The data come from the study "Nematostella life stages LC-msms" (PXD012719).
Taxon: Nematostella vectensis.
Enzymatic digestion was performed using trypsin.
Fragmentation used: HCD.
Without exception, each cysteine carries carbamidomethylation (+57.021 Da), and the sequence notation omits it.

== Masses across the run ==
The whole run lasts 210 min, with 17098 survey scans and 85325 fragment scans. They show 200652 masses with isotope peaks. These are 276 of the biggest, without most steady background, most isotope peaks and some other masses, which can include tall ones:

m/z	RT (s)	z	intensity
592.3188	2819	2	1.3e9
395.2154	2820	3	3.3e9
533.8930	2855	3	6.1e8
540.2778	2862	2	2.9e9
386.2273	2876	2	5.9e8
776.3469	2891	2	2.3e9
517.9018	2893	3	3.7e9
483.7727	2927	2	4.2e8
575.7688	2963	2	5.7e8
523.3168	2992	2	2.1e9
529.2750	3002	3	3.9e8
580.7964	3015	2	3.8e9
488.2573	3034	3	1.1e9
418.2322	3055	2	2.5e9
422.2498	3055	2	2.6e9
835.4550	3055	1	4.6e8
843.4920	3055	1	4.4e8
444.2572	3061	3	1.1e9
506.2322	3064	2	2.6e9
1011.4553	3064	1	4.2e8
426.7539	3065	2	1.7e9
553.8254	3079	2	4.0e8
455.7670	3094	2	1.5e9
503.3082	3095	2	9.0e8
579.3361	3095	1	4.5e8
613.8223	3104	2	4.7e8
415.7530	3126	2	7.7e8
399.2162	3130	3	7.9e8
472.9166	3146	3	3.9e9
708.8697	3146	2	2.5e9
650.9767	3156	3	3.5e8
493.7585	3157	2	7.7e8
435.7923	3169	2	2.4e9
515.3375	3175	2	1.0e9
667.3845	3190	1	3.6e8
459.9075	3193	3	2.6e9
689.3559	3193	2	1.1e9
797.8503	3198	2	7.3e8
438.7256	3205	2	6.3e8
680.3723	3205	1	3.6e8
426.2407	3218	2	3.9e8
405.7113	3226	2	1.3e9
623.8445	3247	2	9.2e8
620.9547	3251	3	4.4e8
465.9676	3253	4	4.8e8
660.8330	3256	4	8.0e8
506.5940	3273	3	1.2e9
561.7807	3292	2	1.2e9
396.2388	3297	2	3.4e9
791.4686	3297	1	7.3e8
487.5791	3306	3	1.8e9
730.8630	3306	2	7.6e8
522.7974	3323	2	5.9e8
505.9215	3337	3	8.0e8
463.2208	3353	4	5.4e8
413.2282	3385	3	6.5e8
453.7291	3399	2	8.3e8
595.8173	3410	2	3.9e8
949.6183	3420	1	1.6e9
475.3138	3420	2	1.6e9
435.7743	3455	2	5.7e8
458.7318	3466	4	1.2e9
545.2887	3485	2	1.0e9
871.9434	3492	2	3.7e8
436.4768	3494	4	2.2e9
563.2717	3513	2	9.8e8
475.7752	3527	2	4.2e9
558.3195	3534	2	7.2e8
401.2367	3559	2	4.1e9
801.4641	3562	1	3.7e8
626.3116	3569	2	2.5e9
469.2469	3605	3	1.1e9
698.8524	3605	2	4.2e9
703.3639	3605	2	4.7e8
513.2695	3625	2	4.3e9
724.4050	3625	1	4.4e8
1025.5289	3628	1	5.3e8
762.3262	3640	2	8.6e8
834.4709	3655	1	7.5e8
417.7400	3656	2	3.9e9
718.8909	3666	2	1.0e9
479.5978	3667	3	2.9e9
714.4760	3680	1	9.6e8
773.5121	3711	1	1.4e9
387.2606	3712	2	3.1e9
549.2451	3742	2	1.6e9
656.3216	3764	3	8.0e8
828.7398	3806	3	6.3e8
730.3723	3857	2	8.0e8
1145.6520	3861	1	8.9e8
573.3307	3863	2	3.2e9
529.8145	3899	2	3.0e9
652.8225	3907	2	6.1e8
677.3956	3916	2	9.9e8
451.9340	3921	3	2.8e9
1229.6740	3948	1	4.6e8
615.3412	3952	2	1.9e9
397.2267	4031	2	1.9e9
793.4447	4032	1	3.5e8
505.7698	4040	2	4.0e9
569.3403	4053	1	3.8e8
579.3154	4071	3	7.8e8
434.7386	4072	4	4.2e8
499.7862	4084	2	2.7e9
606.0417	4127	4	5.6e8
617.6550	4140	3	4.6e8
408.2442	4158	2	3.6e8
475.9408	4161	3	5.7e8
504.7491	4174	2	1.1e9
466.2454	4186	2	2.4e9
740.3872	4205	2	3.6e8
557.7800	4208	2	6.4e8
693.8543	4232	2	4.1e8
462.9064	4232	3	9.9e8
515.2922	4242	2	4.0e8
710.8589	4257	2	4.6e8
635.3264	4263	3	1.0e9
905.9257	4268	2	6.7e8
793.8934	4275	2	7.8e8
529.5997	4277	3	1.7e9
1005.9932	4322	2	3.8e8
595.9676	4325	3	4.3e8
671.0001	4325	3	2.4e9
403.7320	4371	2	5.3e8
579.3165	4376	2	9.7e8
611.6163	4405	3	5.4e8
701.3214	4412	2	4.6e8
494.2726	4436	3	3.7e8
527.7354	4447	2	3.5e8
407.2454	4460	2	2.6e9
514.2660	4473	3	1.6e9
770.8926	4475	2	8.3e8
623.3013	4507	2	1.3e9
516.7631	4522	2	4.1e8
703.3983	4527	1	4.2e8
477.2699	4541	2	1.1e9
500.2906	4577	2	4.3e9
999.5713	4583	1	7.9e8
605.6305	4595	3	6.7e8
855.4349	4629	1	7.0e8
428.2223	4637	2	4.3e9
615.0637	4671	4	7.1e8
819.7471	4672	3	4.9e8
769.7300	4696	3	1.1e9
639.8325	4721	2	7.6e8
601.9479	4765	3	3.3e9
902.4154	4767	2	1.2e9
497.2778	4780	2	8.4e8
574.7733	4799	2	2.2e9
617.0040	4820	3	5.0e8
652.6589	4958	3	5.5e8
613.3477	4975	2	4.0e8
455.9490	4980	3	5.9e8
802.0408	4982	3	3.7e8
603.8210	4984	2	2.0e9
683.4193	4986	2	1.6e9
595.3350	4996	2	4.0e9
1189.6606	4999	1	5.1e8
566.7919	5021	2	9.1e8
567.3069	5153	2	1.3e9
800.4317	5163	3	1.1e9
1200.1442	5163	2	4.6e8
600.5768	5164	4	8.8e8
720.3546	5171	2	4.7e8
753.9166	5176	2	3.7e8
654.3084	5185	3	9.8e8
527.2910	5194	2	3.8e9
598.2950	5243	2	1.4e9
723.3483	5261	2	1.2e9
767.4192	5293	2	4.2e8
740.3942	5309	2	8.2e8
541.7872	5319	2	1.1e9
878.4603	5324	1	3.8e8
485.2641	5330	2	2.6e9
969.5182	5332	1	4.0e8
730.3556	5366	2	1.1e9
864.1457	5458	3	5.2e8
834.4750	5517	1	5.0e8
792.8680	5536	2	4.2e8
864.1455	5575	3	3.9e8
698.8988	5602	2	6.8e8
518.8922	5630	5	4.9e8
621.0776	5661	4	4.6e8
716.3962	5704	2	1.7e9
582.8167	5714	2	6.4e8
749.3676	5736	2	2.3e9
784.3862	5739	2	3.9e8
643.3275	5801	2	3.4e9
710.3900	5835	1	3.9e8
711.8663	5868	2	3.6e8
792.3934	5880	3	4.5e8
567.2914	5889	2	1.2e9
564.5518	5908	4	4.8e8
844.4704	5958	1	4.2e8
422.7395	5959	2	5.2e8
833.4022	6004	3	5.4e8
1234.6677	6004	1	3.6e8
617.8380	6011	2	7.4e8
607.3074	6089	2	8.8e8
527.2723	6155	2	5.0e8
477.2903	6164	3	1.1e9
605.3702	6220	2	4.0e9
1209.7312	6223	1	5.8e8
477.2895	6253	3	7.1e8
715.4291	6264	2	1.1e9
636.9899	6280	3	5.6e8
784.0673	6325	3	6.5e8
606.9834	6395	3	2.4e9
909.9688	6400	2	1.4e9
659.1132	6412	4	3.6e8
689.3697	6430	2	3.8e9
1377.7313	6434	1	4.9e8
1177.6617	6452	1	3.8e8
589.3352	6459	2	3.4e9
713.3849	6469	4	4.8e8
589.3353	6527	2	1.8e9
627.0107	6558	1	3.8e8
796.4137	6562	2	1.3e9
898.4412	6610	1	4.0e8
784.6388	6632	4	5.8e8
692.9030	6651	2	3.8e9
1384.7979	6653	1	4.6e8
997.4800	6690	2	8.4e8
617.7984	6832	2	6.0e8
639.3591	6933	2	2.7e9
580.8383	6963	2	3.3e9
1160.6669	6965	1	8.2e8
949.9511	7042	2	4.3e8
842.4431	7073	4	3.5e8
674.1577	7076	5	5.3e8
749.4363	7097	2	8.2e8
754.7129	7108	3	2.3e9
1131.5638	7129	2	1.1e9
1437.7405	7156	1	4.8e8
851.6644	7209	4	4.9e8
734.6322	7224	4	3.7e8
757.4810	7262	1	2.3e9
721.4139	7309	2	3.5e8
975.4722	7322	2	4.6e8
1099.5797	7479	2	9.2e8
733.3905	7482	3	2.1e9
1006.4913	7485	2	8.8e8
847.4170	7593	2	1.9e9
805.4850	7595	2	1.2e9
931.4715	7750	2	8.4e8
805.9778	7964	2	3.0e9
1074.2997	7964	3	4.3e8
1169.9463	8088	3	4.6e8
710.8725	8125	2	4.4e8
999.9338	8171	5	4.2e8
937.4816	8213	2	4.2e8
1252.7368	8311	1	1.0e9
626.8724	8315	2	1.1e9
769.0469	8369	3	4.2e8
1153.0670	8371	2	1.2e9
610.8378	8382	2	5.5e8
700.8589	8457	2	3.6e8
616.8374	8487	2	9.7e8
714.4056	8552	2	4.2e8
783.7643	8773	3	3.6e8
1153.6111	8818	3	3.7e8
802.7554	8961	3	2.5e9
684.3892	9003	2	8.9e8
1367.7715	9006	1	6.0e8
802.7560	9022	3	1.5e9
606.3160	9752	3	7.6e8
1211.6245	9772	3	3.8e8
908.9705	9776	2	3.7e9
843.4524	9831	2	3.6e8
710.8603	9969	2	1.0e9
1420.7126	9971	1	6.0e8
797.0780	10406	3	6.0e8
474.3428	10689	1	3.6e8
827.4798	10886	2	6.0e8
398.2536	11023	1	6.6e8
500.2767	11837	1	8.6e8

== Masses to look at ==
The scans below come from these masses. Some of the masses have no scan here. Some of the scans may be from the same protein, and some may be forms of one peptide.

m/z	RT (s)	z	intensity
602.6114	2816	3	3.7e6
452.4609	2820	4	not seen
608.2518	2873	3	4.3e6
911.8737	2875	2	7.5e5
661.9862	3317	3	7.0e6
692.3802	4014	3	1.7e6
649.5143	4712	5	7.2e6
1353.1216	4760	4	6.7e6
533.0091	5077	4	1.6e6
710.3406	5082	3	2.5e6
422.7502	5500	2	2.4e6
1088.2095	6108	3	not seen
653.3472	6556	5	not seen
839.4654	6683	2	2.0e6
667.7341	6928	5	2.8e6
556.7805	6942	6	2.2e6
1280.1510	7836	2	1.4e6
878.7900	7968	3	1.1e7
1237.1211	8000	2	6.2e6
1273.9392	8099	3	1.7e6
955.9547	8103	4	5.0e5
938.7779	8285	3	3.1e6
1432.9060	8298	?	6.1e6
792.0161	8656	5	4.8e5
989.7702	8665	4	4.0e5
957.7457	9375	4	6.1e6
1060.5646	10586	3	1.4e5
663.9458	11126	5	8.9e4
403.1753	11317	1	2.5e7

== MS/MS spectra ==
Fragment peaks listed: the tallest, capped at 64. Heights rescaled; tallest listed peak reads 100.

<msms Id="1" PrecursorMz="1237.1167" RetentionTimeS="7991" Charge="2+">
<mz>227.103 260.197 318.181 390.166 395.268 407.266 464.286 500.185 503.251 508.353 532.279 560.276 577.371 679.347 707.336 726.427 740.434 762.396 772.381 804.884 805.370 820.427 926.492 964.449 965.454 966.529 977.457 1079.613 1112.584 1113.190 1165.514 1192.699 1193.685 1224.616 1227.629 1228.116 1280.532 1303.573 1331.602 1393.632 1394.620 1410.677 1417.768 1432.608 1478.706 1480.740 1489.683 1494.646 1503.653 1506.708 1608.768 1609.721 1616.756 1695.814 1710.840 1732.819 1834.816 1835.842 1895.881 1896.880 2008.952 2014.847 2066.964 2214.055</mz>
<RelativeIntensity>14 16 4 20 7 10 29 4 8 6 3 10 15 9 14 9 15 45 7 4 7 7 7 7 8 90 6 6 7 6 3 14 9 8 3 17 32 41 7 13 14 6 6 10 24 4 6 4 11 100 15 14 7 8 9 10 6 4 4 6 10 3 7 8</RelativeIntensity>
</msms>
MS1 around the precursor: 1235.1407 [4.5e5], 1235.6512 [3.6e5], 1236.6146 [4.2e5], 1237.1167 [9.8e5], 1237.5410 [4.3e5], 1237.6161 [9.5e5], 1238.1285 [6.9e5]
Fragment annotation:
  227.103 int PE
  260.197 y2
  318.181 int LGF
  390.166 int PEY
  407.266 y3
  464.286 y4
  503.251 int IPEY
  577.371 y5
  707.336 int PEYLGF
  740.434 y6
  762.396 b6
  966.529 y8
  1079.613 y9
  1165.514 b9
  1192.699 y10
  1228.116 precursor-17(2+)
  1280.532 b10
  1393.632 b11
  1478.706 a12
  1489.683 b12-17
  1506.708 b12
  1710.840 y14
  1895.881 b15
  1896.880 b15 isotope
  2008.952 b16
Likeliest peptide: RVFIMDNCEDLIPEYLGFIK as its M+1 isotope [0.90]
From: Histidine kinase/HSP90-like ATPase domain-containing protein (NEMVEDRAFT_v1g178640, A7RJ66)

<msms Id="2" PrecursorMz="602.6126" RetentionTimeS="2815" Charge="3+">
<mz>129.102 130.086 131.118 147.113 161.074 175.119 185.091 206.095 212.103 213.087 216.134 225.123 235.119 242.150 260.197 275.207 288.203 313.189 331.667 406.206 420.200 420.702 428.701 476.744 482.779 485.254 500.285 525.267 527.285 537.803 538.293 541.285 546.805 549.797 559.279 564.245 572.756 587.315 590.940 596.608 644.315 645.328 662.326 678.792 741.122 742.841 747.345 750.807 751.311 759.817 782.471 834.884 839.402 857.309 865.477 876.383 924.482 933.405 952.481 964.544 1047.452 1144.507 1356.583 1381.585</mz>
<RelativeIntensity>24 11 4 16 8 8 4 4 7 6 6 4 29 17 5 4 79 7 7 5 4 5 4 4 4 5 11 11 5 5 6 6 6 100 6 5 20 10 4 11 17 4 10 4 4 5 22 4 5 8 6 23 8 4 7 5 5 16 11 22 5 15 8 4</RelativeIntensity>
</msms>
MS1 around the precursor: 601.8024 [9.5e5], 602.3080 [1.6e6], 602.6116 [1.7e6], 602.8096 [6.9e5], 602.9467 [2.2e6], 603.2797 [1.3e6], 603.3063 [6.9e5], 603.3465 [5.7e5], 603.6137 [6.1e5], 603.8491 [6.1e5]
Fragment annotation:
  175.119 y1
  185.091 int PS
  212.103 int PN
  213.087 int PD
  216.134 int SK
  235.119 b2
  288.203 y2
  313.189 int PSK
  331.667 b6(2+)
  428.701 b8-17(2+)
  500.285 y4
  525.267 int PSKPD
  564.245 y10-17(2+)
  572.756 y10(2+)
  587.315 y5
  596.608 precursor-18(3+)
  644.315 b6-18
  662.326 b6
  678.792 y12(2+)
  742.841 y13(2+)
  747.345 y6
  750.807 b14-18(2+)
  751.311 b14-17(2+)
  759.817 b14(2+)
  834.884 y15(2+)
  876.383 y7
  933.405 y8
  1047.452 y9
  1144.507 y10
  1356.583 y12
Likeliest peptide: HPSKPDPNGECSPDLR [0.99]
From: Histone-binding protein RBBP4-like N-terminal domain-containing protein (NEMVEDRAFT_v1g165676, A7S2K4)

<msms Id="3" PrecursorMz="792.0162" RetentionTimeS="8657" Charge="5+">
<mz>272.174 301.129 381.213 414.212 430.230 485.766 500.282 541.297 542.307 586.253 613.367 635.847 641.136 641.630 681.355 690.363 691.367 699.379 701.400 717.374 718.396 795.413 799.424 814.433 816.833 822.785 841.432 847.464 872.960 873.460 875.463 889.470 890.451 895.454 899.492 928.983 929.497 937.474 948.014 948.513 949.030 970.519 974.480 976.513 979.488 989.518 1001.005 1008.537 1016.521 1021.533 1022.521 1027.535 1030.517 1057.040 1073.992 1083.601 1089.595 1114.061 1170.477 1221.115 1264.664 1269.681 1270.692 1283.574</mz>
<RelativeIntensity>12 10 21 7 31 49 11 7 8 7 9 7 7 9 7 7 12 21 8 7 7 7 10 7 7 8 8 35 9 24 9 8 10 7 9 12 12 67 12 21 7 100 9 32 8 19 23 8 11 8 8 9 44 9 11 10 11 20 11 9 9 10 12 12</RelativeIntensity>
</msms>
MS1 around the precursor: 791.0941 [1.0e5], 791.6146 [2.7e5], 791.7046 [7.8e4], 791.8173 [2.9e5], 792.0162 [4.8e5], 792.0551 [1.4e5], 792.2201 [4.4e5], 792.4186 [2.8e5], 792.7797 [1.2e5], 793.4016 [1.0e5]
Fragment annotation:
  414.212 int VQW
  430.230 y4
  485.766 y9(2+)
  541.297 y5-17
  542.307 y10(2+)
  690.363 y12-18(2+)
  699.379 y12(2+)
  701.400 b6
  799.424 y14(2+)
  847.464 y15-17(2+)
  872.960 b15(2+)
  873.460 y8
  899.492 y16(2+)
  937.474 b16(2+)
  948.014 y17(2+)
  948.513 y17(2+) isotope
  970.519 y9
  979.488 b8
  1030.517 b17(2+)
  1083.601 y10
  1114.061 b19-17(2+)
  1221.115 b21-17(2+)
  1269.681 y11
  1270.692 y11 isotope
Likeliest peptide: KNTPFLYDLVMTHALEWPSLTVQWLPDVTKPEGK as its M+2 isotope [0.90]
From: Histone-binding protein RBBP4-like N-terminal domain-containing protein (NEMVEDRAFT_v1g165676, A7S2K4)

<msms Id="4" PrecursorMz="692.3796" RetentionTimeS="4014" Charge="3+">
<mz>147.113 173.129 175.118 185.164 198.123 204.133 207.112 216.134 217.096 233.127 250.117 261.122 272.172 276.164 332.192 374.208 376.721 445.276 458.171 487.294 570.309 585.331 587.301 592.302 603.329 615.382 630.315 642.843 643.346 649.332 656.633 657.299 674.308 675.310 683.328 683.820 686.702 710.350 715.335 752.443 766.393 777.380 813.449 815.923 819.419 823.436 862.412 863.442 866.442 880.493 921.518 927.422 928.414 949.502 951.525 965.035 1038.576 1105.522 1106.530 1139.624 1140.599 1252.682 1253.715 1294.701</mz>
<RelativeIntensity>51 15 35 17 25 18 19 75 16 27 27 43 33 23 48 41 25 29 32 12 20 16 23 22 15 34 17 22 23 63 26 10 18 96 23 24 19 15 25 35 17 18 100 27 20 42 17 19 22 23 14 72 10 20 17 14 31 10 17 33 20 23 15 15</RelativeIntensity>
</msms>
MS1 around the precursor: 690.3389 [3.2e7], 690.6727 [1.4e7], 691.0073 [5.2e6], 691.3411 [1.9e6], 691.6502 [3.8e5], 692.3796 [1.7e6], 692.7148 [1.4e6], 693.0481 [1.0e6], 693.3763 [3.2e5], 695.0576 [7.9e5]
Fragment annotation:
  147.113 y1
  207.112 a2
  217.096 b2-18
  332.192 y3
  374.208 int PYI
  376.721 y7(2+)
  445.276 y4
  487.294 int PYII
  570.309 y11(2+)
  615.382 y6
  686.702 precursor-17(3+)
  710.350 b6
  752.443 y7
  766.393 b14(2+)
  813.449 y15(2+)
  815.923 b15(2+)
  823.436 b7
  880.493 y8
  951.525 y9
  1038.576 y10
  1139.624 y11
  1252.682 y12
Likeliest peptide: FSSKPYIITSAQHAVIGQK [0.99]
From: Kazal-like domain-containing protein (NEMVEDRAFT_v1g213018, A7SJ03)

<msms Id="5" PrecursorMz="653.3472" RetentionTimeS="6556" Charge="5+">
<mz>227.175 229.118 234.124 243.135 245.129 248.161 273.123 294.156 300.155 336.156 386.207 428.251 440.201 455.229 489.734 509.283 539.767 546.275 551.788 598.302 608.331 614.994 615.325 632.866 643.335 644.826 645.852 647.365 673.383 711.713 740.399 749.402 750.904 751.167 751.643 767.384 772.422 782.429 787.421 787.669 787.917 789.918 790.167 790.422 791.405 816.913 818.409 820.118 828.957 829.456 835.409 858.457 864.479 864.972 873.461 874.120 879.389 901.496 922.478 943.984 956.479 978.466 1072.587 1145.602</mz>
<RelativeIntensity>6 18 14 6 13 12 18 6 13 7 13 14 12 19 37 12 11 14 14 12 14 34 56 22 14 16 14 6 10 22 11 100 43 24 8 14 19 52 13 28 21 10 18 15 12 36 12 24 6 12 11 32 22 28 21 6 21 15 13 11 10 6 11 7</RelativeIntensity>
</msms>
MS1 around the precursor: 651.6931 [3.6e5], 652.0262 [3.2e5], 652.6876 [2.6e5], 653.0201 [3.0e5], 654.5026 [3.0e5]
Fragment annotation: -
Likeliest peptide: unassigned

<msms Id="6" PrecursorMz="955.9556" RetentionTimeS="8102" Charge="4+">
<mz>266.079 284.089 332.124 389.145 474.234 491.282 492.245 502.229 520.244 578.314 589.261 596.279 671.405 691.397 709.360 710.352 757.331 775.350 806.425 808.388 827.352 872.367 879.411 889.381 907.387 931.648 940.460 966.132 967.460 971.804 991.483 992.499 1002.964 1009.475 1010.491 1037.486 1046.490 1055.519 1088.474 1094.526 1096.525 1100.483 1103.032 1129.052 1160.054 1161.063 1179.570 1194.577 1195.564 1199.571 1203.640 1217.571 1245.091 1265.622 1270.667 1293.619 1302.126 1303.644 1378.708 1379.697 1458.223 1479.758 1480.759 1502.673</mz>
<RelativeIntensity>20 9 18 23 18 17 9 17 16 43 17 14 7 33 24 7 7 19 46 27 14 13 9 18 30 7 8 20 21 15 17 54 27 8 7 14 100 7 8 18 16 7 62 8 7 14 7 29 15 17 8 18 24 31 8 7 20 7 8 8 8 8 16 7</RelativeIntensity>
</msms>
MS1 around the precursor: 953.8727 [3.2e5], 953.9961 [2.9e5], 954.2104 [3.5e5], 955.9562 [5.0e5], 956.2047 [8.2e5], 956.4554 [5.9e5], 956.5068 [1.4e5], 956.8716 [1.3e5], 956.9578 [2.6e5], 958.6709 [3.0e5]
Fragment annotation:
  332.124 b3-18
  389.145 b4-18
  491.282 y5
  492.245 a5
  502.229 b5-18
  520.244 b5
  578.314 y6
  589.261 b6-18
  596.279 int PNVNGN
  691.397 y7
  775.350 b7-18
  806.425 y8
  889.381 b8-18
  907.387 b8
  967.460 y17(2+)
  971.804 y27(3+)
  992.499 y9
  1002.964 y18(2+)
  1037.486 y19-18(2+)
  1046.490 y19(2+)
  1094.526 y20-17(2+)
  1100.483 b10-18
  1103.032 y20(2+)
  1199.571 b11-18
  1217.571 b11
  1245.091 y23(2+)
  1265.622 y11
  1293.619 y24-17(2+)
  1302.126 y24(2+)
  1378.708 y12
  1479.758 y13
  1480.759 y13 isotope
  1502.673 b14
Likeliest peptide: EGYGLSWNPNVNGNLLSASDDHTICLWDISSGISK as its M+1 isotope [0.99]
From: Histone-binding protein RBBP4-like N-terminal domain-containing protein (NEMVEDRAFT_v1g165676, A7S2K4)

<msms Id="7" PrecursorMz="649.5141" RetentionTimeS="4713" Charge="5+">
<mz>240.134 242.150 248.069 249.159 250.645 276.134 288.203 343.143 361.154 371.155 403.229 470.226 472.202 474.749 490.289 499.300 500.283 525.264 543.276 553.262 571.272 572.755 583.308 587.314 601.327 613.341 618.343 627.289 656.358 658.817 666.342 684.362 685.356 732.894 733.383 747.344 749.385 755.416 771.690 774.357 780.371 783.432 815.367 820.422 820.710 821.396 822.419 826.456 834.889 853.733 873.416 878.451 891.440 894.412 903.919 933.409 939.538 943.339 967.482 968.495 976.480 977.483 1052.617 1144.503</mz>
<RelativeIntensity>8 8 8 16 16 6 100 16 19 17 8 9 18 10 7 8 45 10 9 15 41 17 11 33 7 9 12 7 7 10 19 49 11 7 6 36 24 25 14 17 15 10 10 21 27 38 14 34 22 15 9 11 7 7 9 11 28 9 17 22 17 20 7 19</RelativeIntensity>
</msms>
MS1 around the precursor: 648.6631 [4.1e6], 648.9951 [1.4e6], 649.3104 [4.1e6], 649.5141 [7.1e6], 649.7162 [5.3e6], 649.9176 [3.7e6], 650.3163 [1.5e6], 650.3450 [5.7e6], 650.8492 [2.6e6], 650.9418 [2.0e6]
Fragment annotation:
  248.069 int CS
  250.645 y4(2+)
  288.203 y2
  371.155 int PSAD
  403.229 y3
  470.226 int PSADV
  472.202 b5
  500.283 y4
  525.264 int PSKPD
  543.276 a6
  553.262 b6-18
  571.272 b6
  572.755 y10(2+)
  583.308 int PSADVL
  587.314 y5
  656.358 a7
  666.342 b7-18
  684.362 b7
  747.344 y6
  771.690 y20(3+)
  783.432 b8
  820.710 y21(3+)
  834.889 y15(2+)
  853.733 y22(3+)
  891.440 y23(3+)
  894.412 y16-18(2+)
  933.409 y8
  1144.503 y10
Likeliest peptide: TPSADVLVFDYTKHPSKPDPNGECSPDLR as its M+1 isotope [0.99]
From: Histone-binding protein RBBP4-like N-terminal domain-containing protein (NEMVEDRAFT_v1g165676, A7S2K4)

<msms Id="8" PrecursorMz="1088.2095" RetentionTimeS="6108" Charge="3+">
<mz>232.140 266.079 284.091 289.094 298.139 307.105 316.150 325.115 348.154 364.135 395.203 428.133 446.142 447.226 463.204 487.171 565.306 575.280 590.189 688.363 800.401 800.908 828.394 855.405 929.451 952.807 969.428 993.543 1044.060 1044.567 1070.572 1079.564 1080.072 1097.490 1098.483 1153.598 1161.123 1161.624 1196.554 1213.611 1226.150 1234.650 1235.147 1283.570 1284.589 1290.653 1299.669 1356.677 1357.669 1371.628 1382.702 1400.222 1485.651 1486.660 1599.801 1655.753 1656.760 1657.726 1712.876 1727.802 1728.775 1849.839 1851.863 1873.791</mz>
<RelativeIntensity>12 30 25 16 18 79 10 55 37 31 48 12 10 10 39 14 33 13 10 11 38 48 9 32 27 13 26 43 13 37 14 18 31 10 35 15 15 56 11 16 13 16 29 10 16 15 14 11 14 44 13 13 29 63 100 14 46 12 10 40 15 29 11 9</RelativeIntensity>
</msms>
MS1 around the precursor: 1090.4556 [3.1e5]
Fragment annotation:
  298.139 b3-18
  316.150 b3
  993.543 y18(2+)
  1044.060 y19(2+)
  1044.567 y19(2+) isotope
  1070.572 y20-18(2+)
  1079.564 y20(2+)
  1080.072 y20(2+) isotope
  1153.598 y10
  1161.123 y21(2+)
  1161.624 y21(2+) isotope
  1226.150 y22-17(2+)
  1234.650 y22(2+)
  1235.147 y22(2+) isotope
  1290.653 y11
  1356.677 y24(2+)
  1400.222 y25(2+)
Likeliest peptide: DVTFSN(+0.98)EFYATPVLITTAHHTTNLQTNPK as its M+1 isotope [0.80]; else DVTFSNEFYATPVLITTAHHTTNLQTNPK as its M+2 isotope [0.10]
Either deamidation, or the instrument picked a heavier isotope.
From: Kazal-like domain-containing protein (NEMVEDRAFT_v1g213018, A7SJ03)

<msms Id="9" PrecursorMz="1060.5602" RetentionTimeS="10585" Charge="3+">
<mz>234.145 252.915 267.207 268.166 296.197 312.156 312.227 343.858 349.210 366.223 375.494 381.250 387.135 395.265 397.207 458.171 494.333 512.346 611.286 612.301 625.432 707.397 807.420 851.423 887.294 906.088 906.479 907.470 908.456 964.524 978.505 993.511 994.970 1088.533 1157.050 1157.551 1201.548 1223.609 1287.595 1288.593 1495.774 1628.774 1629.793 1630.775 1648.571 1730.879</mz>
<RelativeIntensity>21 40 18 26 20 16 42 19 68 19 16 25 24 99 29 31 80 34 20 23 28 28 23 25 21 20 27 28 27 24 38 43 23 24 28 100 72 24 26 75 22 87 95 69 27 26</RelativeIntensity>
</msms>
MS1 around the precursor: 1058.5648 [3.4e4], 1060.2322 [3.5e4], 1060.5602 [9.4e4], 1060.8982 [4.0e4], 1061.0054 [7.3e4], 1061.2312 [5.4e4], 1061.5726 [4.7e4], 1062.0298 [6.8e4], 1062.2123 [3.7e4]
Fragment annotation:
  234.145 y2
  268.166 int PVA
  296.197 int VPV
  312.227 b3
  397.207 int PVAE
  494.333 b5-18
  512.346 b5
  625.432 b6
  906.479 y7
  993.511 y8
  1287.595 y10
  1288.593 y10 isotope
  1628.774 y13
Likeliest peptide: LVVISLPVPVAEMTTPLMYMSWLEMLSK as its M+1 isotope [0.90]
From: Solute carrier family 12 member 2 (NEMVEDRAFT_v1g238013, A7RG55)

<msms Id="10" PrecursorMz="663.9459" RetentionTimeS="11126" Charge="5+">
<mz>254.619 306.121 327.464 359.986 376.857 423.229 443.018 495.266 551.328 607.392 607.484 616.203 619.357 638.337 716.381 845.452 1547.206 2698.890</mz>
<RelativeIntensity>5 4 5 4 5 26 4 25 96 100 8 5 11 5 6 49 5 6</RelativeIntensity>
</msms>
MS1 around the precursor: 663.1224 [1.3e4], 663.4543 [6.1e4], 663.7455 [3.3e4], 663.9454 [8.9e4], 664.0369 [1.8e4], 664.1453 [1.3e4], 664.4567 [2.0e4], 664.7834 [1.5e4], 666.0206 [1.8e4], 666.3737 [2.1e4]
Fragment annotation: -
Likeliest peptide: no peptide assigned

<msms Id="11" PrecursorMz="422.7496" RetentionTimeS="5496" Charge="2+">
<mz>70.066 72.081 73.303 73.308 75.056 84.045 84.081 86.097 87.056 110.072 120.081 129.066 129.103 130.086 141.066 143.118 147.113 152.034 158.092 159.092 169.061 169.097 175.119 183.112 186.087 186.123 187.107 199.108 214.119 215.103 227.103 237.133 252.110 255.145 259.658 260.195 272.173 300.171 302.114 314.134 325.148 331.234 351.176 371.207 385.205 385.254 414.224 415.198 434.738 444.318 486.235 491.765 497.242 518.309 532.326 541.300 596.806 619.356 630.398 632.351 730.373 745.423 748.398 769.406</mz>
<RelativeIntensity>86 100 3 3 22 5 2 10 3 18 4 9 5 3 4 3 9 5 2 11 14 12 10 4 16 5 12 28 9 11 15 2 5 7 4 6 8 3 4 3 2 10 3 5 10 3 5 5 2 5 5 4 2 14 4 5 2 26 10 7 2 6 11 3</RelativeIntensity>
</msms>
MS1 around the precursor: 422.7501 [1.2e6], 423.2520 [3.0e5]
Fragment annotation:
  72.081 immonium V
  84.081 immonium K-17
  86.097 immonium L/I
  129.103 y1-18
  130.086 y1-17
  147.113 y1
  159.092 immonium W
  187.107 a2
  215.103 b2
  260.195 y2
  331.234 y3
  371.207 int WLA
  415.198 int DWL
  444.318 y4
  486.235 int DWLA
  630.398 y5
  745.423 y6
Likeliest peptide: VDWLALK [0.99]
From: Kazal-like domain-containing protein (NEMVEDRAFT_v1g213018, A7SJ03)

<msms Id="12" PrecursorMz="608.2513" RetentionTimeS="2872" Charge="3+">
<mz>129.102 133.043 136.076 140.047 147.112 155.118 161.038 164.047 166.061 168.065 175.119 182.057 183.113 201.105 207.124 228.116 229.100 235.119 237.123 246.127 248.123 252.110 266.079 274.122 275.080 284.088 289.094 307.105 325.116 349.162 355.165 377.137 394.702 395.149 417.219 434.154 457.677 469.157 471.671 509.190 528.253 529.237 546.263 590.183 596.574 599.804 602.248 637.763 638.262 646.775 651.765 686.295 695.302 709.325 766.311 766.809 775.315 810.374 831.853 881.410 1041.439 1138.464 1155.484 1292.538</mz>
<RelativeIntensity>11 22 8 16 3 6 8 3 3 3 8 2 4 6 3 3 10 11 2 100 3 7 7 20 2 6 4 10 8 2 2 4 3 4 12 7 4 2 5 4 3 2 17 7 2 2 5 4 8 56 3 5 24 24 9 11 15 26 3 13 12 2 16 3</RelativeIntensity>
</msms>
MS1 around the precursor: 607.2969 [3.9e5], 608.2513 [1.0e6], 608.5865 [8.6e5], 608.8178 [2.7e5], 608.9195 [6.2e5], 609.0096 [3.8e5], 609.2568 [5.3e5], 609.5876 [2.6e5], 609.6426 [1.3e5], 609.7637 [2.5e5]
Fragment annotation:
  133.043 a1
  136.076 immonium Y
  175.119 y1
  207.124 int PH-28
  235.119 int PH
  246.127 a2
  252.110 int HN
  274.122 b2
  275.080 int NC
  349.162 int PHN
  355.165 y5(2+)
  395.149 int CPH
  417.219 y3
  434.154 b3
  471.671 b7(2+)
  509.190 int CPHN
  528.253 y4-18
  529.237 y4-17
  546.263 y4
  602.248 precursor-18(3+)
  637.763 y10-18(2+)
  638.262 y10-17(2+)
  646.775 y10(2+)
  686.295 y11-18(2+)
  695.302 y11(2+)
  709.325 y5
  766.311 y12-18(2+)
  766.809 y12-17(2+)
  775.315 y12(2+)
  810.374 y6
  831.853 y13(2+)
  881.410 y7
  1041.439 y8
  1138.464 y9-17
  1155.484 y9
  1292.538 y10
Likeliest peptide: CICPHNCATYENQR [0.99]
From: Kazal-like domain-containing protein (NEMVEDRAFT_v1g213018, A7SJ03)

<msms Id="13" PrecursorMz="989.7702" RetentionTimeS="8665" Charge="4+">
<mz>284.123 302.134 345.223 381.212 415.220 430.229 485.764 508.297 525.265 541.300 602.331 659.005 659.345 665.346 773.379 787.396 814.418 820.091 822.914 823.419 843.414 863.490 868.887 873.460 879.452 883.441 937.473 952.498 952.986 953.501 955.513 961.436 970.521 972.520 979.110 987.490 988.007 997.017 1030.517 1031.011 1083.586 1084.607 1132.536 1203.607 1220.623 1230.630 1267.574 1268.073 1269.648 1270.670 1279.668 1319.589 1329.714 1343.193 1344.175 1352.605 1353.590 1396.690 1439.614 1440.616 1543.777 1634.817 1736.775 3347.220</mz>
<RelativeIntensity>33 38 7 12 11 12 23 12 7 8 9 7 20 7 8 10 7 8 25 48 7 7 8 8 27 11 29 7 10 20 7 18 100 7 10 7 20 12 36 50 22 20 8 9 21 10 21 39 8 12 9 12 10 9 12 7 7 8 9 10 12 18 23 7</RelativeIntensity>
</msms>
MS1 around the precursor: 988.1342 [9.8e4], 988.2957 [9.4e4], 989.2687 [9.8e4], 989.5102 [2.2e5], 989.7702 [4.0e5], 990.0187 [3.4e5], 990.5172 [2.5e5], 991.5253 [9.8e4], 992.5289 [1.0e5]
Fragment annotation:
  284.123 int PEG
  430.229 y4
  485.764 y9(2+)
  541.300 y5-17
  820.091 b21(3+)
  873.460 y8
  937.473 b16(2+)
  952.498 y9-18
  953.501 y9-17
  970.521 y9
  1030.517 b17(2+)
  1031.011 b17(2+) isotope
  1220.623 b21-18(2+)
  1343.193 b23(2+)
  1543.777 b13-17
Likeliest peptide: KNTPFLYDLVMTHALEWPSLTVQWLPDVTKPEGK as its M+2 isotope [0.60]
From: Histone-binding protein RBBP4-like N-terminal domain-containing protein (NEMVEDRAFT_v1g165676, A7S2K4), if the peptide is right

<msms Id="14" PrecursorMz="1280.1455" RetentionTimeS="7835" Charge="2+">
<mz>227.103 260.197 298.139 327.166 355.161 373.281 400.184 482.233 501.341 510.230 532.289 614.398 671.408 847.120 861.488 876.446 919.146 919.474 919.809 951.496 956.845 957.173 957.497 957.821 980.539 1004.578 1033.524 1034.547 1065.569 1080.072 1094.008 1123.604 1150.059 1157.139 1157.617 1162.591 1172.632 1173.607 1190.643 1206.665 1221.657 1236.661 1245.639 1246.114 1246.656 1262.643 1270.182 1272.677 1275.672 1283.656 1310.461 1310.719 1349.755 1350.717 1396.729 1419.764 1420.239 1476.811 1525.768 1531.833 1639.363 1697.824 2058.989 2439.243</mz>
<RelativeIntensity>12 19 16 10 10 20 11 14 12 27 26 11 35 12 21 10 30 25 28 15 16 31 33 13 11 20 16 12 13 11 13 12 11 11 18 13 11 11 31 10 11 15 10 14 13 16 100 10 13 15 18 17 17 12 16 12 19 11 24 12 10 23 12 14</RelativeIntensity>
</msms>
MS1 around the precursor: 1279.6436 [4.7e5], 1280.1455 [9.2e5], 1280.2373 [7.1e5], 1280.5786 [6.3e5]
Fragment annotation:
  260.197 y2
  373.281 y3
  400.184 b4
  482.233 b5-17
  501.341 y4
  861.488 y7
  1033.524 y9
  1080.072 y18(2+)
  1150.059 b20(2+)
  1162.591 y10
  1275.672 y11
  1283.656 b11
  1396.729 b12
  1525.768 b13
  1697.824 b15
Likeliest peptide: VNGEVWDLDRVLEGDCSLQLLK as its M+1 isotope [0.90]
From: threonine--tRNA ligase (NEMVEDRAFT_v1g138104, A7SYN7)

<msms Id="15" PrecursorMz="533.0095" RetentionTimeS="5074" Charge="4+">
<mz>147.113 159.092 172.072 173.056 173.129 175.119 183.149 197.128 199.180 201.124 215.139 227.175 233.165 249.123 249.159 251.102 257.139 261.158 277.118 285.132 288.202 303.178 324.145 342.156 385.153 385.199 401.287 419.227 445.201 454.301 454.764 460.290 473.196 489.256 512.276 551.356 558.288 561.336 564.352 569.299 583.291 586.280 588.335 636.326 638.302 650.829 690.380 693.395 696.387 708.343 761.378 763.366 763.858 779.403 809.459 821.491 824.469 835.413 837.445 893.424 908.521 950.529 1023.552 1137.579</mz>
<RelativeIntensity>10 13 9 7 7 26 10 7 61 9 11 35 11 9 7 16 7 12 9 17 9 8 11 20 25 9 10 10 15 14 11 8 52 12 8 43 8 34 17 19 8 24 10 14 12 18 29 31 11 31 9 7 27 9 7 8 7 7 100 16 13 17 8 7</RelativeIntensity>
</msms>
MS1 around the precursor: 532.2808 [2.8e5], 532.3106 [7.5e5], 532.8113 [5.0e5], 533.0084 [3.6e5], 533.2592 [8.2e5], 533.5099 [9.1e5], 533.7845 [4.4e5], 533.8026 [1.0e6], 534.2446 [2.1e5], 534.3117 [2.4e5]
Fragment annotation:
  175.119 y1
  257.139 a2
  285.132 b2
  288.202 y2
  324.145 b3-18
  342.156 b3
  401.287 y3
  445.201 a4
  454.764 y7(2+)
  473.196 b4
  512.276 y8(2+)
  558.288 a5
  564.352 y4
  569.299 y9(2+)
  586.280 b5
  650.829 y10(2+)
  693.395 y5
  708.343 y11(2+)
  763.366 y12-18(2+)
  763.858 y12-17(2+)
  821.491 y6
  908.521 y7
  1023.552 y8
  1137.579 y9
Likeliest peptide: HFGMLQDYNDSKEYLLR [0.99]
From: Hsp90 chaperone protein kinase-targeting subunit (NEMVEDRAFT_v1g208718, A7S970)

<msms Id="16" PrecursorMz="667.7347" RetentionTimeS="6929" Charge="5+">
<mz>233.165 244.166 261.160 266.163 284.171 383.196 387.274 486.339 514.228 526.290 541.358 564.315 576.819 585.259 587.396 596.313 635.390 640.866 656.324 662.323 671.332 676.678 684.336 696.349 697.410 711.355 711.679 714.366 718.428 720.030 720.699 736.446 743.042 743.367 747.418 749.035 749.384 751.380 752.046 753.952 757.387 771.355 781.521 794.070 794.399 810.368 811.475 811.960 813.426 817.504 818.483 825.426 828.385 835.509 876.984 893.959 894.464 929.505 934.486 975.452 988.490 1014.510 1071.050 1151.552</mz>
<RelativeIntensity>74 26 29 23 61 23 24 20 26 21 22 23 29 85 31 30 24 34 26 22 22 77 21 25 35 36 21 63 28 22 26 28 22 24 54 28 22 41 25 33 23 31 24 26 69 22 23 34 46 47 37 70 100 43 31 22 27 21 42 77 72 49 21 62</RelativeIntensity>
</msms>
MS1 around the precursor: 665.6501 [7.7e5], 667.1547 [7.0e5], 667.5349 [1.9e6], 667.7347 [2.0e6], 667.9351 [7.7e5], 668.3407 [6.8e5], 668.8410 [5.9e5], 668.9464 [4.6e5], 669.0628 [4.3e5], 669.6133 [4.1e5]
Fragment annotation:
  233.165 a2
  261.160 b2
  266.163 y2-18
  284.171 y2
  514.228 y4
  585.259 y5
  684.336 y6
  696.349 b7-18
  714.366 b7
  720.030 b19(3+)
  749.035 b20(3+)
  771.355 y7
  810.368 y8-18
  813.426 b8
  825.426 y15-18(2+)
  828.385 y8
  893.959 y16-18(2+)
  894.464 y16-18(2+) isotope
  975.452 y9
Likeliest peptide: IFTGHSAVVEDVSWHLLHESLFGSVADDHK as its M+2 isotope [0.90]
From: Histone-binding protein RBBP4-like N-terminal domain-containing protein (NEMVEDRAFT_v1g165676, A7S2K4)

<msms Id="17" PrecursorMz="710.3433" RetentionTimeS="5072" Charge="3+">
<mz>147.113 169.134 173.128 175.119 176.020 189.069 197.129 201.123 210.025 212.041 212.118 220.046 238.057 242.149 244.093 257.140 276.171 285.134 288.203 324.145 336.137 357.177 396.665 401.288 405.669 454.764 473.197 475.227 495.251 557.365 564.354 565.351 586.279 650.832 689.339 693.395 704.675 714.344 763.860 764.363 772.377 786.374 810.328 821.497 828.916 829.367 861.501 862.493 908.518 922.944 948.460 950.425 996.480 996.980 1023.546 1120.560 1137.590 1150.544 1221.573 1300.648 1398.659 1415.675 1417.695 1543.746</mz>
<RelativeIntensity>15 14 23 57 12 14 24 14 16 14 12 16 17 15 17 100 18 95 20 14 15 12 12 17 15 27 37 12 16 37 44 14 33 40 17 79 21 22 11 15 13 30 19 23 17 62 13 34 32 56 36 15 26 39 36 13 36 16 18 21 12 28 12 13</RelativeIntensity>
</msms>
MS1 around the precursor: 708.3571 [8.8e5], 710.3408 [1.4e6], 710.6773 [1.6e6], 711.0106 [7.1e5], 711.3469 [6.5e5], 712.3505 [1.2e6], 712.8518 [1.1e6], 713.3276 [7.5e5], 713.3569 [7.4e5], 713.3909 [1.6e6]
The same neutral mass as scan 15, in a different charge state and at about the same time. Recurring here: that scan's y4, y5, y6, y7, y7(2+), y8, y9 and y10(2+).
Fragment annotation:
  175.119 y1
  189.069 int GM
  242.149 int LQ
  244.093 int QD
  257.140 a2
  285.134 b2
  288.203 y2
  324.145 b3-18
  336.137 int FGM
  357.177 int LQD
  401.288 y3
  454.764 y7(2+)
  473.197 b4
  564.354 y4
  586.279 b5
  650.832 y10(2+)
  693.395 y5
  704.675 precursor-17(3+)
  714.344 b6
  763.860 y12-17(2+)
  764.363 y12-17(2+) isotope
  772.377 y12(2+)
  821.497 y6
  828.916 y13(2+)
  829.367 b7
  908.518 y7
  922.944 y15(2+)
  996.480 y16(2+)
  996.980 y16(2+) isotope
  1023.546 y8
  1120.560 y9-17
  1137.590 y9
  1300.648 y10
  1398.659 y11-17
  1415.675 y11
  1543.746 y12
Likeliest peptide: HFGMLQDYNDSKEYLLR [0.99]
From: Hsp90 chaperone protein kinase-targeting subunit (NEMVEDRAFT_v1g208718, A7S970)

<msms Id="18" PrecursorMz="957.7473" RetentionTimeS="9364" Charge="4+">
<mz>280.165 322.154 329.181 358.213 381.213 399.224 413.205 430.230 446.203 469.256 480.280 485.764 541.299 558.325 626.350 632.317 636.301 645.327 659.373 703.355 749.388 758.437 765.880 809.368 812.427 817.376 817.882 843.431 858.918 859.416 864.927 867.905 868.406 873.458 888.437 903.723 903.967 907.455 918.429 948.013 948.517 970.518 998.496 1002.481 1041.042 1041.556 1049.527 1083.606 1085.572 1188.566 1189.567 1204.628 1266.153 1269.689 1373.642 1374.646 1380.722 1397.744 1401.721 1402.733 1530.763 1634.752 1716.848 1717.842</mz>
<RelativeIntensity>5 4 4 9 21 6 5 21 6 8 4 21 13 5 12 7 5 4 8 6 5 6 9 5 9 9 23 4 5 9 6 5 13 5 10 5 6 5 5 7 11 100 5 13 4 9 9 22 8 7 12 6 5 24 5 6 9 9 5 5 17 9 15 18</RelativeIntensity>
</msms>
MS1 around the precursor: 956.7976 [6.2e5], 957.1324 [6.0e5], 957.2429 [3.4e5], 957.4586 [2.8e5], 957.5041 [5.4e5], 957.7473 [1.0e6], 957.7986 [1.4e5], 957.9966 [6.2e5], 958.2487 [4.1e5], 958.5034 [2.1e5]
Fragment annotation:
  329.181 int TVQ
  358.213 int PFL
  399.224 int PSLT
  413.205 y4-17
  430.230 y4
  485.764 y9(2+)
  541.299 y5-17
  558.325 y5
  626.350 int PSLTVQ
  636.301 int PFLYD
  659.373 y6
  749.388 int PFLYDL
  758.437 y7
  864.927 b15-17(2+)
  873.458 y8
  948.013 y17(2+)
  948.517 y17(2+) isotope
  970.518 y9
  1083.606 y10
  1266.153 y22(2+)
  1269.689 y11
  1380.722 y12-17
  1397.744 y12
Likeliest peptide: NTPFLYDLVMTHALEWPSLTVQWLPDVTKPEGK as its M+2 isotope [0.85]
From: Histone-binding protein RBBP4-like N-terminal domain-containing protein (NEMVEDRAFT_v1g165676, A7S2K4)

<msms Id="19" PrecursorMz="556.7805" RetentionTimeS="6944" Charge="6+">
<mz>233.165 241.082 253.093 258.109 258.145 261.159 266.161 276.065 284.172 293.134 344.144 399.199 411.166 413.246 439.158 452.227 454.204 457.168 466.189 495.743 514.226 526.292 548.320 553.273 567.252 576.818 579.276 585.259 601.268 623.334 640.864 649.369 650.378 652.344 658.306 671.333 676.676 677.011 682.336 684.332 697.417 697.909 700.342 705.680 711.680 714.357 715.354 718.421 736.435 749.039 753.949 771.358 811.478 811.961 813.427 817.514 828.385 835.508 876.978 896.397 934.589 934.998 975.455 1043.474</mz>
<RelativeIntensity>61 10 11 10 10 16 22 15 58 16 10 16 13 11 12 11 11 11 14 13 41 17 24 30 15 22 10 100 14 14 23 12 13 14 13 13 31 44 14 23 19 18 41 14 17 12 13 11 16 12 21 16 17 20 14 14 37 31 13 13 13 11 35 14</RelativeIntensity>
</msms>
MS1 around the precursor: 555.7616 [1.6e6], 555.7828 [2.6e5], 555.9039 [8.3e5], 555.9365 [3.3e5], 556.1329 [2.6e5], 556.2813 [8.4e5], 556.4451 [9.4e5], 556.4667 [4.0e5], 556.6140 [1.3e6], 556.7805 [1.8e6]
Fragment annotation:
  233.165 a2
  253.093 int DH
  258.145 int SAV
  261.159 b2
  266.161 y2-18
  284.172 y2
  293.134 y5(2+)
  344.144 int VED
  399.199 y3
  439.158 int ADDH
  514.226 y4
  553.273 precursor-18(6+)
  567.252 y5-18
  585.259 y5
  677.011 b18(3+)
  684.332 y6
  714.357 b7
  715.354 b7 isotope
  749.039 b20(3+)
  771.358 y7
  813.427 b8
  828.385 y8
  975.455 y9
Likeliest peptide: IFTGHSAVVEDVSWHLLHESLFGSVADDHK as its M+3 isotope [0.90]
From: Histone-binding protein RBBP4-like N-terminal domain-containing protein (NEMVEDRAFT_v1g165676, A7S2K4)

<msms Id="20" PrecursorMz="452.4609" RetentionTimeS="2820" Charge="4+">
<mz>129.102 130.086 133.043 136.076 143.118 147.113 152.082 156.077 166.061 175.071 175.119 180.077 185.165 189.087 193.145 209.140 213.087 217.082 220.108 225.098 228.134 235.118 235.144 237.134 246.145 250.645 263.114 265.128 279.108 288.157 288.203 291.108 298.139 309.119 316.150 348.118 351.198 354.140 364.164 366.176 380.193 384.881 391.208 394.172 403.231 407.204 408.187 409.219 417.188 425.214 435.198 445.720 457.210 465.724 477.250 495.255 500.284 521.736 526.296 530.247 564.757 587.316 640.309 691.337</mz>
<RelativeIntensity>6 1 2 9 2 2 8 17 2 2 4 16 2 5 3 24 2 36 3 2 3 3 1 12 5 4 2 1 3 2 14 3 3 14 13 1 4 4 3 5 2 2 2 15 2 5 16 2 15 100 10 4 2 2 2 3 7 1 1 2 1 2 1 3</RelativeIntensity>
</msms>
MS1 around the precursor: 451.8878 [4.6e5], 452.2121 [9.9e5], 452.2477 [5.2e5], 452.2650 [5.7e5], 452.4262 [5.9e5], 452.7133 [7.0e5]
Fragment annotation:
  133.043 immonium C(cam)
  175.119 y1
  235.118 b2
  250.645 y4(2+)
  288.203 y2
  380.193 b7(2+)
  403.231 y3
  457.210 b9-17(2+)
  465.724 b9(2+)
  500.284 y4
  521.736 b10-17(2+)
  530.247 b10(2+)
  587.316 y5
Likeliest peptide: HPSKPDPNGECSPDLR as its M+1 isotope [0.90]
From: Histone-binding protein RBBP4-like N-terminal domain-containing protein (NEMVEDRAFT_v1g165676, A7S2K4)

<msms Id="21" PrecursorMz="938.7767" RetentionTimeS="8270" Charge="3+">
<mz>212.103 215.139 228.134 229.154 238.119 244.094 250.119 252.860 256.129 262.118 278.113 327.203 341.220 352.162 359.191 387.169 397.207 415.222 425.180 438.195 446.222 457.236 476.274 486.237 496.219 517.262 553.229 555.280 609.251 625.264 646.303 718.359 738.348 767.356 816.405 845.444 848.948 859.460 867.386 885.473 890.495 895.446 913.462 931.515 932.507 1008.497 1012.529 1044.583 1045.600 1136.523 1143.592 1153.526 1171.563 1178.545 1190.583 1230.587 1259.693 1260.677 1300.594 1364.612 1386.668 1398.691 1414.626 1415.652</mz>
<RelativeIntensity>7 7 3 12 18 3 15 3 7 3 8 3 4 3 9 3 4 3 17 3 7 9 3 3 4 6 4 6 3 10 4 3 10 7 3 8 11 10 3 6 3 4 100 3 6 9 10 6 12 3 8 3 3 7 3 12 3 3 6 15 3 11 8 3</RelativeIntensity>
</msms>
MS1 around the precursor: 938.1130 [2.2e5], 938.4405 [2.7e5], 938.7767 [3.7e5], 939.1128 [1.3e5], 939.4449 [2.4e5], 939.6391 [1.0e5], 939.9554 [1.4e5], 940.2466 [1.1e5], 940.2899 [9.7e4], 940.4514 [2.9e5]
Fragment annotation: -
Likeliest peptide: not identified

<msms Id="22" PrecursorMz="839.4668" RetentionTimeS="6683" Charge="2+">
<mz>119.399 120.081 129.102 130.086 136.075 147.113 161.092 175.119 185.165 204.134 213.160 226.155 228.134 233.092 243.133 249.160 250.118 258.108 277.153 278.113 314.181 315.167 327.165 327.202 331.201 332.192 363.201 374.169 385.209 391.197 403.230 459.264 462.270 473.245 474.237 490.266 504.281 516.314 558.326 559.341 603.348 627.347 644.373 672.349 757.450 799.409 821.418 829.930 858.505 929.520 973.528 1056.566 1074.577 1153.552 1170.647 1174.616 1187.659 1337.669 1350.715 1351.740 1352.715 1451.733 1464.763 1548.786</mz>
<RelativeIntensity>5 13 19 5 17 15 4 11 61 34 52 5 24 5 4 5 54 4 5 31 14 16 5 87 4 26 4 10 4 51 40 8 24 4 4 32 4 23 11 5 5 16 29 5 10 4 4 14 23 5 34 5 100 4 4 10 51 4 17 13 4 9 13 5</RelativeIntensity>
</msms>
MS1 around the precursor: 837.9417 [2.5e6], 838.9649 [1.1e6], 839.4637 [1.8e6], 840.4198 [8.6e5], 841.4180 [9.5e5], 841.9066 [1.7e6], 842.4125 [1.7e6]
Fragment annotation:
  129.102 y1-18
  130.086 y1-17
  136.075 immonium Y
  147.113 y1
  185.165 a2
  204.134 y2
  213.160 b2
  228.134 int LN
  249.160 int YL-28
  250.118 int NY-28
  277.153 int YL
  278.113 int NY
  314.181 y3-18
  315.167 y3-17
  327.202 b3
  332.192 y3
  391.197 int LNY
  403.230 y4
  462.270 a4
  490.266 b4
  504.281 int LNYL
  516.314 y5
  603.348 b5
  627.347 y6-17
  644.373 y6
  757.450 y7
  858.505 y8
  973.528 y9
  1056.566 y10-18
  1074.577 y10
  1170.647 y11-17
  1187.659 y11
  1350.715 y12
  1464.763 y13
Likeliest peptide: VLNYLTDTIQLAQGK as its M+1 isotope [0.99]
From: Tetratricopeptide repeat protein 5 OB fold domain-containing protein (NEMVEDRAFT_v1g240124, A7RRB4)

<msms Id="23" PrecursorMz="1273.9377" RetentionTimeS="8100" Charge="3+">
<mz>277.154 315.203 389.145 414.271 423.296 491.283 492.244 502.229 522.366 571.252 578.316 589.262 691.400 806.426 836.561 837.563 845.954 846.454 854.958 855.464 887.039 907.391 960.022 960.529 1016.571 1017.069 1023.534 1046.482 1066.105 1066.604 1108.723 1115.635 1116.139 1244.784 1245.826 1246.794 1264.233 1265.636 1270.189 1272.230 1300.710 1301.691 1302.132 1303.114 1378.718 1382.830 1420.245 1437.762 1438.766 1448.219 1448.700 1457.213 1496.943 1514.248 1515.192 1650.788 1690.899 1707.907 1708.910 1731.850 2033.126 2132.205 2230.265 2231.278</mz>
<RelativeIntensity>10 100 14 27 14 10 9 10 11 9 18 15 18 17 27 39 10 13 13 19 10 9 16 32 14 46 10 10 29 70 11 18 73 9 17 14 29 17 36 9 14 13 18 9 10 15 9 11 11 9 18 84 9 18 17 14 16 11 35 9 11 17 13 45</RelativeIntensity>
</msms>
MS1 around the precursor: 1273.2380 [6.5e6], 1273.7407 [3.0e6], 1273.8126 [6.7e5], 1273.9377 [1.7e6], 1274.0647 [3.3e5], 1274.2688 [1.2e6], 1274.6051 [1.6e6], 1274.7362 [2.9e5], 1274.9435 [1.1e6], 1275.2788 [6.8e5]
Fragment annotation:
  389.145 b4-18
  491.283 y5
  502.229 b5-18
  578.316 y6
  589.262 b6-18
  691.400 y7
  806.426 y8
  907.391 b8
  1046.482 y19(2+)
  1265.636 y11
  1302.132 y24(2+)
  1378.718 y12
  1448.219 y27-18(2+)
  1448.700 y27-17(2+)
  1457.213 y27(2+)
  1514.248 y28(2+)
  1650.788 y30(2+)
  1731.850 y15
Likeliest peptide: EGYGLSWNPNVNGNLLSASDDHTICLWDISSGISK [0.90]
From: Histone-binding protein RBBP4-like N-terminal domain-containing protein (NEMVEDRAFT_v1g165676, A7S2K4)

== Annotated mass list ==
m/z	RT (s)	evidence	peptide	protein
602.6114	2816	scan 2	HPSKPDPNGECSPDLR	Histone-binding protein RBBP4-like N-terminal domain-containing protein (A7S2K4)
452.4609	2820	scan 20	HPSKPDPNGECSPDLR as its M+1 isotope	Histone-binding protein RBBP4-like N-terminal domain-containing protein (A7S2K4)
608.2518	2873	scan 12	CICPHNCATYENQR	Kazal-like domain-containing protein (A7SJ03)
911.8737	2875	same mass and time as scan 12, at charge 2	CICPHNCATYENQR	Kazal-like domain-containing protein (A7SJ03)
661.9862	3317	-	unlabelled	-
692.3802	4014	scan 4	FSSKPYIITSAQHAVIGQK	Kazal-like domain-containing protein (A7SJ03)
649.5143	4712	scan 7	TPSADVLVFDYTKHPSKPDPNGECSPDLR as its M+1 isotope	Histone-binding protein RBBP4-like N-terminal domain-containing protein (A7S2K4)
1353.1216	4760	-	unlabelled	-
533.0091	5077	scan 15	HFGMLQDYNDSKEYLLR	Hsp90 chaperone protein kinase-targeting subunit (A7S970)
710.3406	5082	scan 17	HFGMLQDYNDSKEYLLR	Hsp90 chaperone protein kinase-targeting subunit (A7S970)
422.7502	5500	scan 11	VDWLALK	Kazal-like domain-containing protein (A7SJ03)
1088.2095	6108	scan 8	DVTFSN(+0.98)EFYATPVLITTAHHTTNLQTNPK as its M+1 isotope (uncertain)	Kazal-like domain-containing protein (A7SJ03)
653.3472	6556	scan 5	unlabelled	-
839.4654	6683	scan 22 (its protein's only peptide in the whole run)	VLNYLTDTIQLAQGK as its M+1 isotope	Tetratricopeptide repeat protein 5 OB fold domain-containing protein (A7RRB4) (rests on one peptide)
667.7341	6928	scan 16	IFTGHSAVVEDVSWHLLHESLFGSVADDHK as its M+2 isotope	Histone-binding protein RBBP4-like N-terminal domain-containing protein (A7S2K4)
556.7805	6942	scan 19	IFTGHSAVVEDVSWHLLHESLFGSVADDHK as its M+3 isotope	Histone-binding protein RBBP4-like N-terminal domain-containing protein (A7S2K4)
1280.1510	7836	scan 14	VNGEVWDLDRVLEGDCSLQLLK as its M+1 isotope	threonine--tRNA ligase (A7SYN7)
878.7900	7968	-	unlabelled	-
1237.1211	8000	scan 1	RVFIMDNCEDLIPEYLGFIK as its M+1 isotope	Histidine kinase/HSP90-like ATPase domain-containing protein (A7RJ66)
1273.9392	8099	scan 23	EGYGLSWNPNVNGNLLSASDDHTICLWDISSGISK	Histone-binding protein RBBP4-like N-terminal domain-containing protein (A7S2K4)
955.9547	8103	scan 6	EGYGLSWNPNVNGNLLSASDDHTICLWDISSGISK as its M+1 isotope	Histone-binding protein RBBP4-like N-terminal domain-containing protein (A7S2K4)
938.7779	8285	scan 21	unlabelled	-
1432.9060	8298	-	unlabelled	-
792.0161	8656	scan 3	KNTPFLYDLVMTHALEWPSLTVQWLPDVTKPEGK as its M+2 isotope	Histone-binding protein RBBP4-like N-terminal domain-containing protein (A7S2K4)
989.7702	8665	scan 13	KNTPFLYDLVMTHALEWPSLTVQWLPDVTKPEGK as its M+2 isotope (uncertain)	Histone-binding protein RBBP4-like N-terminal domain-containing protein (A7S2K4), if the peptide is right
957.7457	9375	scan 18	NTPFLYDLVMTHALEWPSLTVQWLPDVTKPEGK as its M+2 isotope	Histone-binding protein RBBP4-like N-terminal domain-containing protein (A7S2K4)
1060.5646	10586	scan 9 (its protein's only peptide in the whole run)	LVVISLPVPVAEMTTPLMYMSWLEMLSK as its M+1 isotope	Solute carrier family 12 member 2 (A7RG55) (rests on one peptide)
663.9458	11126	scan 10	unlabelled	-
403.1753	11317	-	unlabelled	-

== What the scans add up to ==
- Scans 2, 3, 6, 7, 16, 18, 19, 20 and 23: 6 peptides of Histone-binding protein RBBP4-like N-terminal domain-containing protein (NEMVEDRAFT_v1g165676, A7S2K4). These scans cover residues 11-44, 129-157, 164-198 and 208-237 of its 413 residues. Scan 13 may belong here too.
- Scans 4, 8, 11 and 12: 4 peptides of Kazal-like domain-containing protein (NEMVEDRAFT_v1g213018, A7SJ03). These scans cover residues 220-226, 259-287, 359-372 and 536-554 of its 675 residues.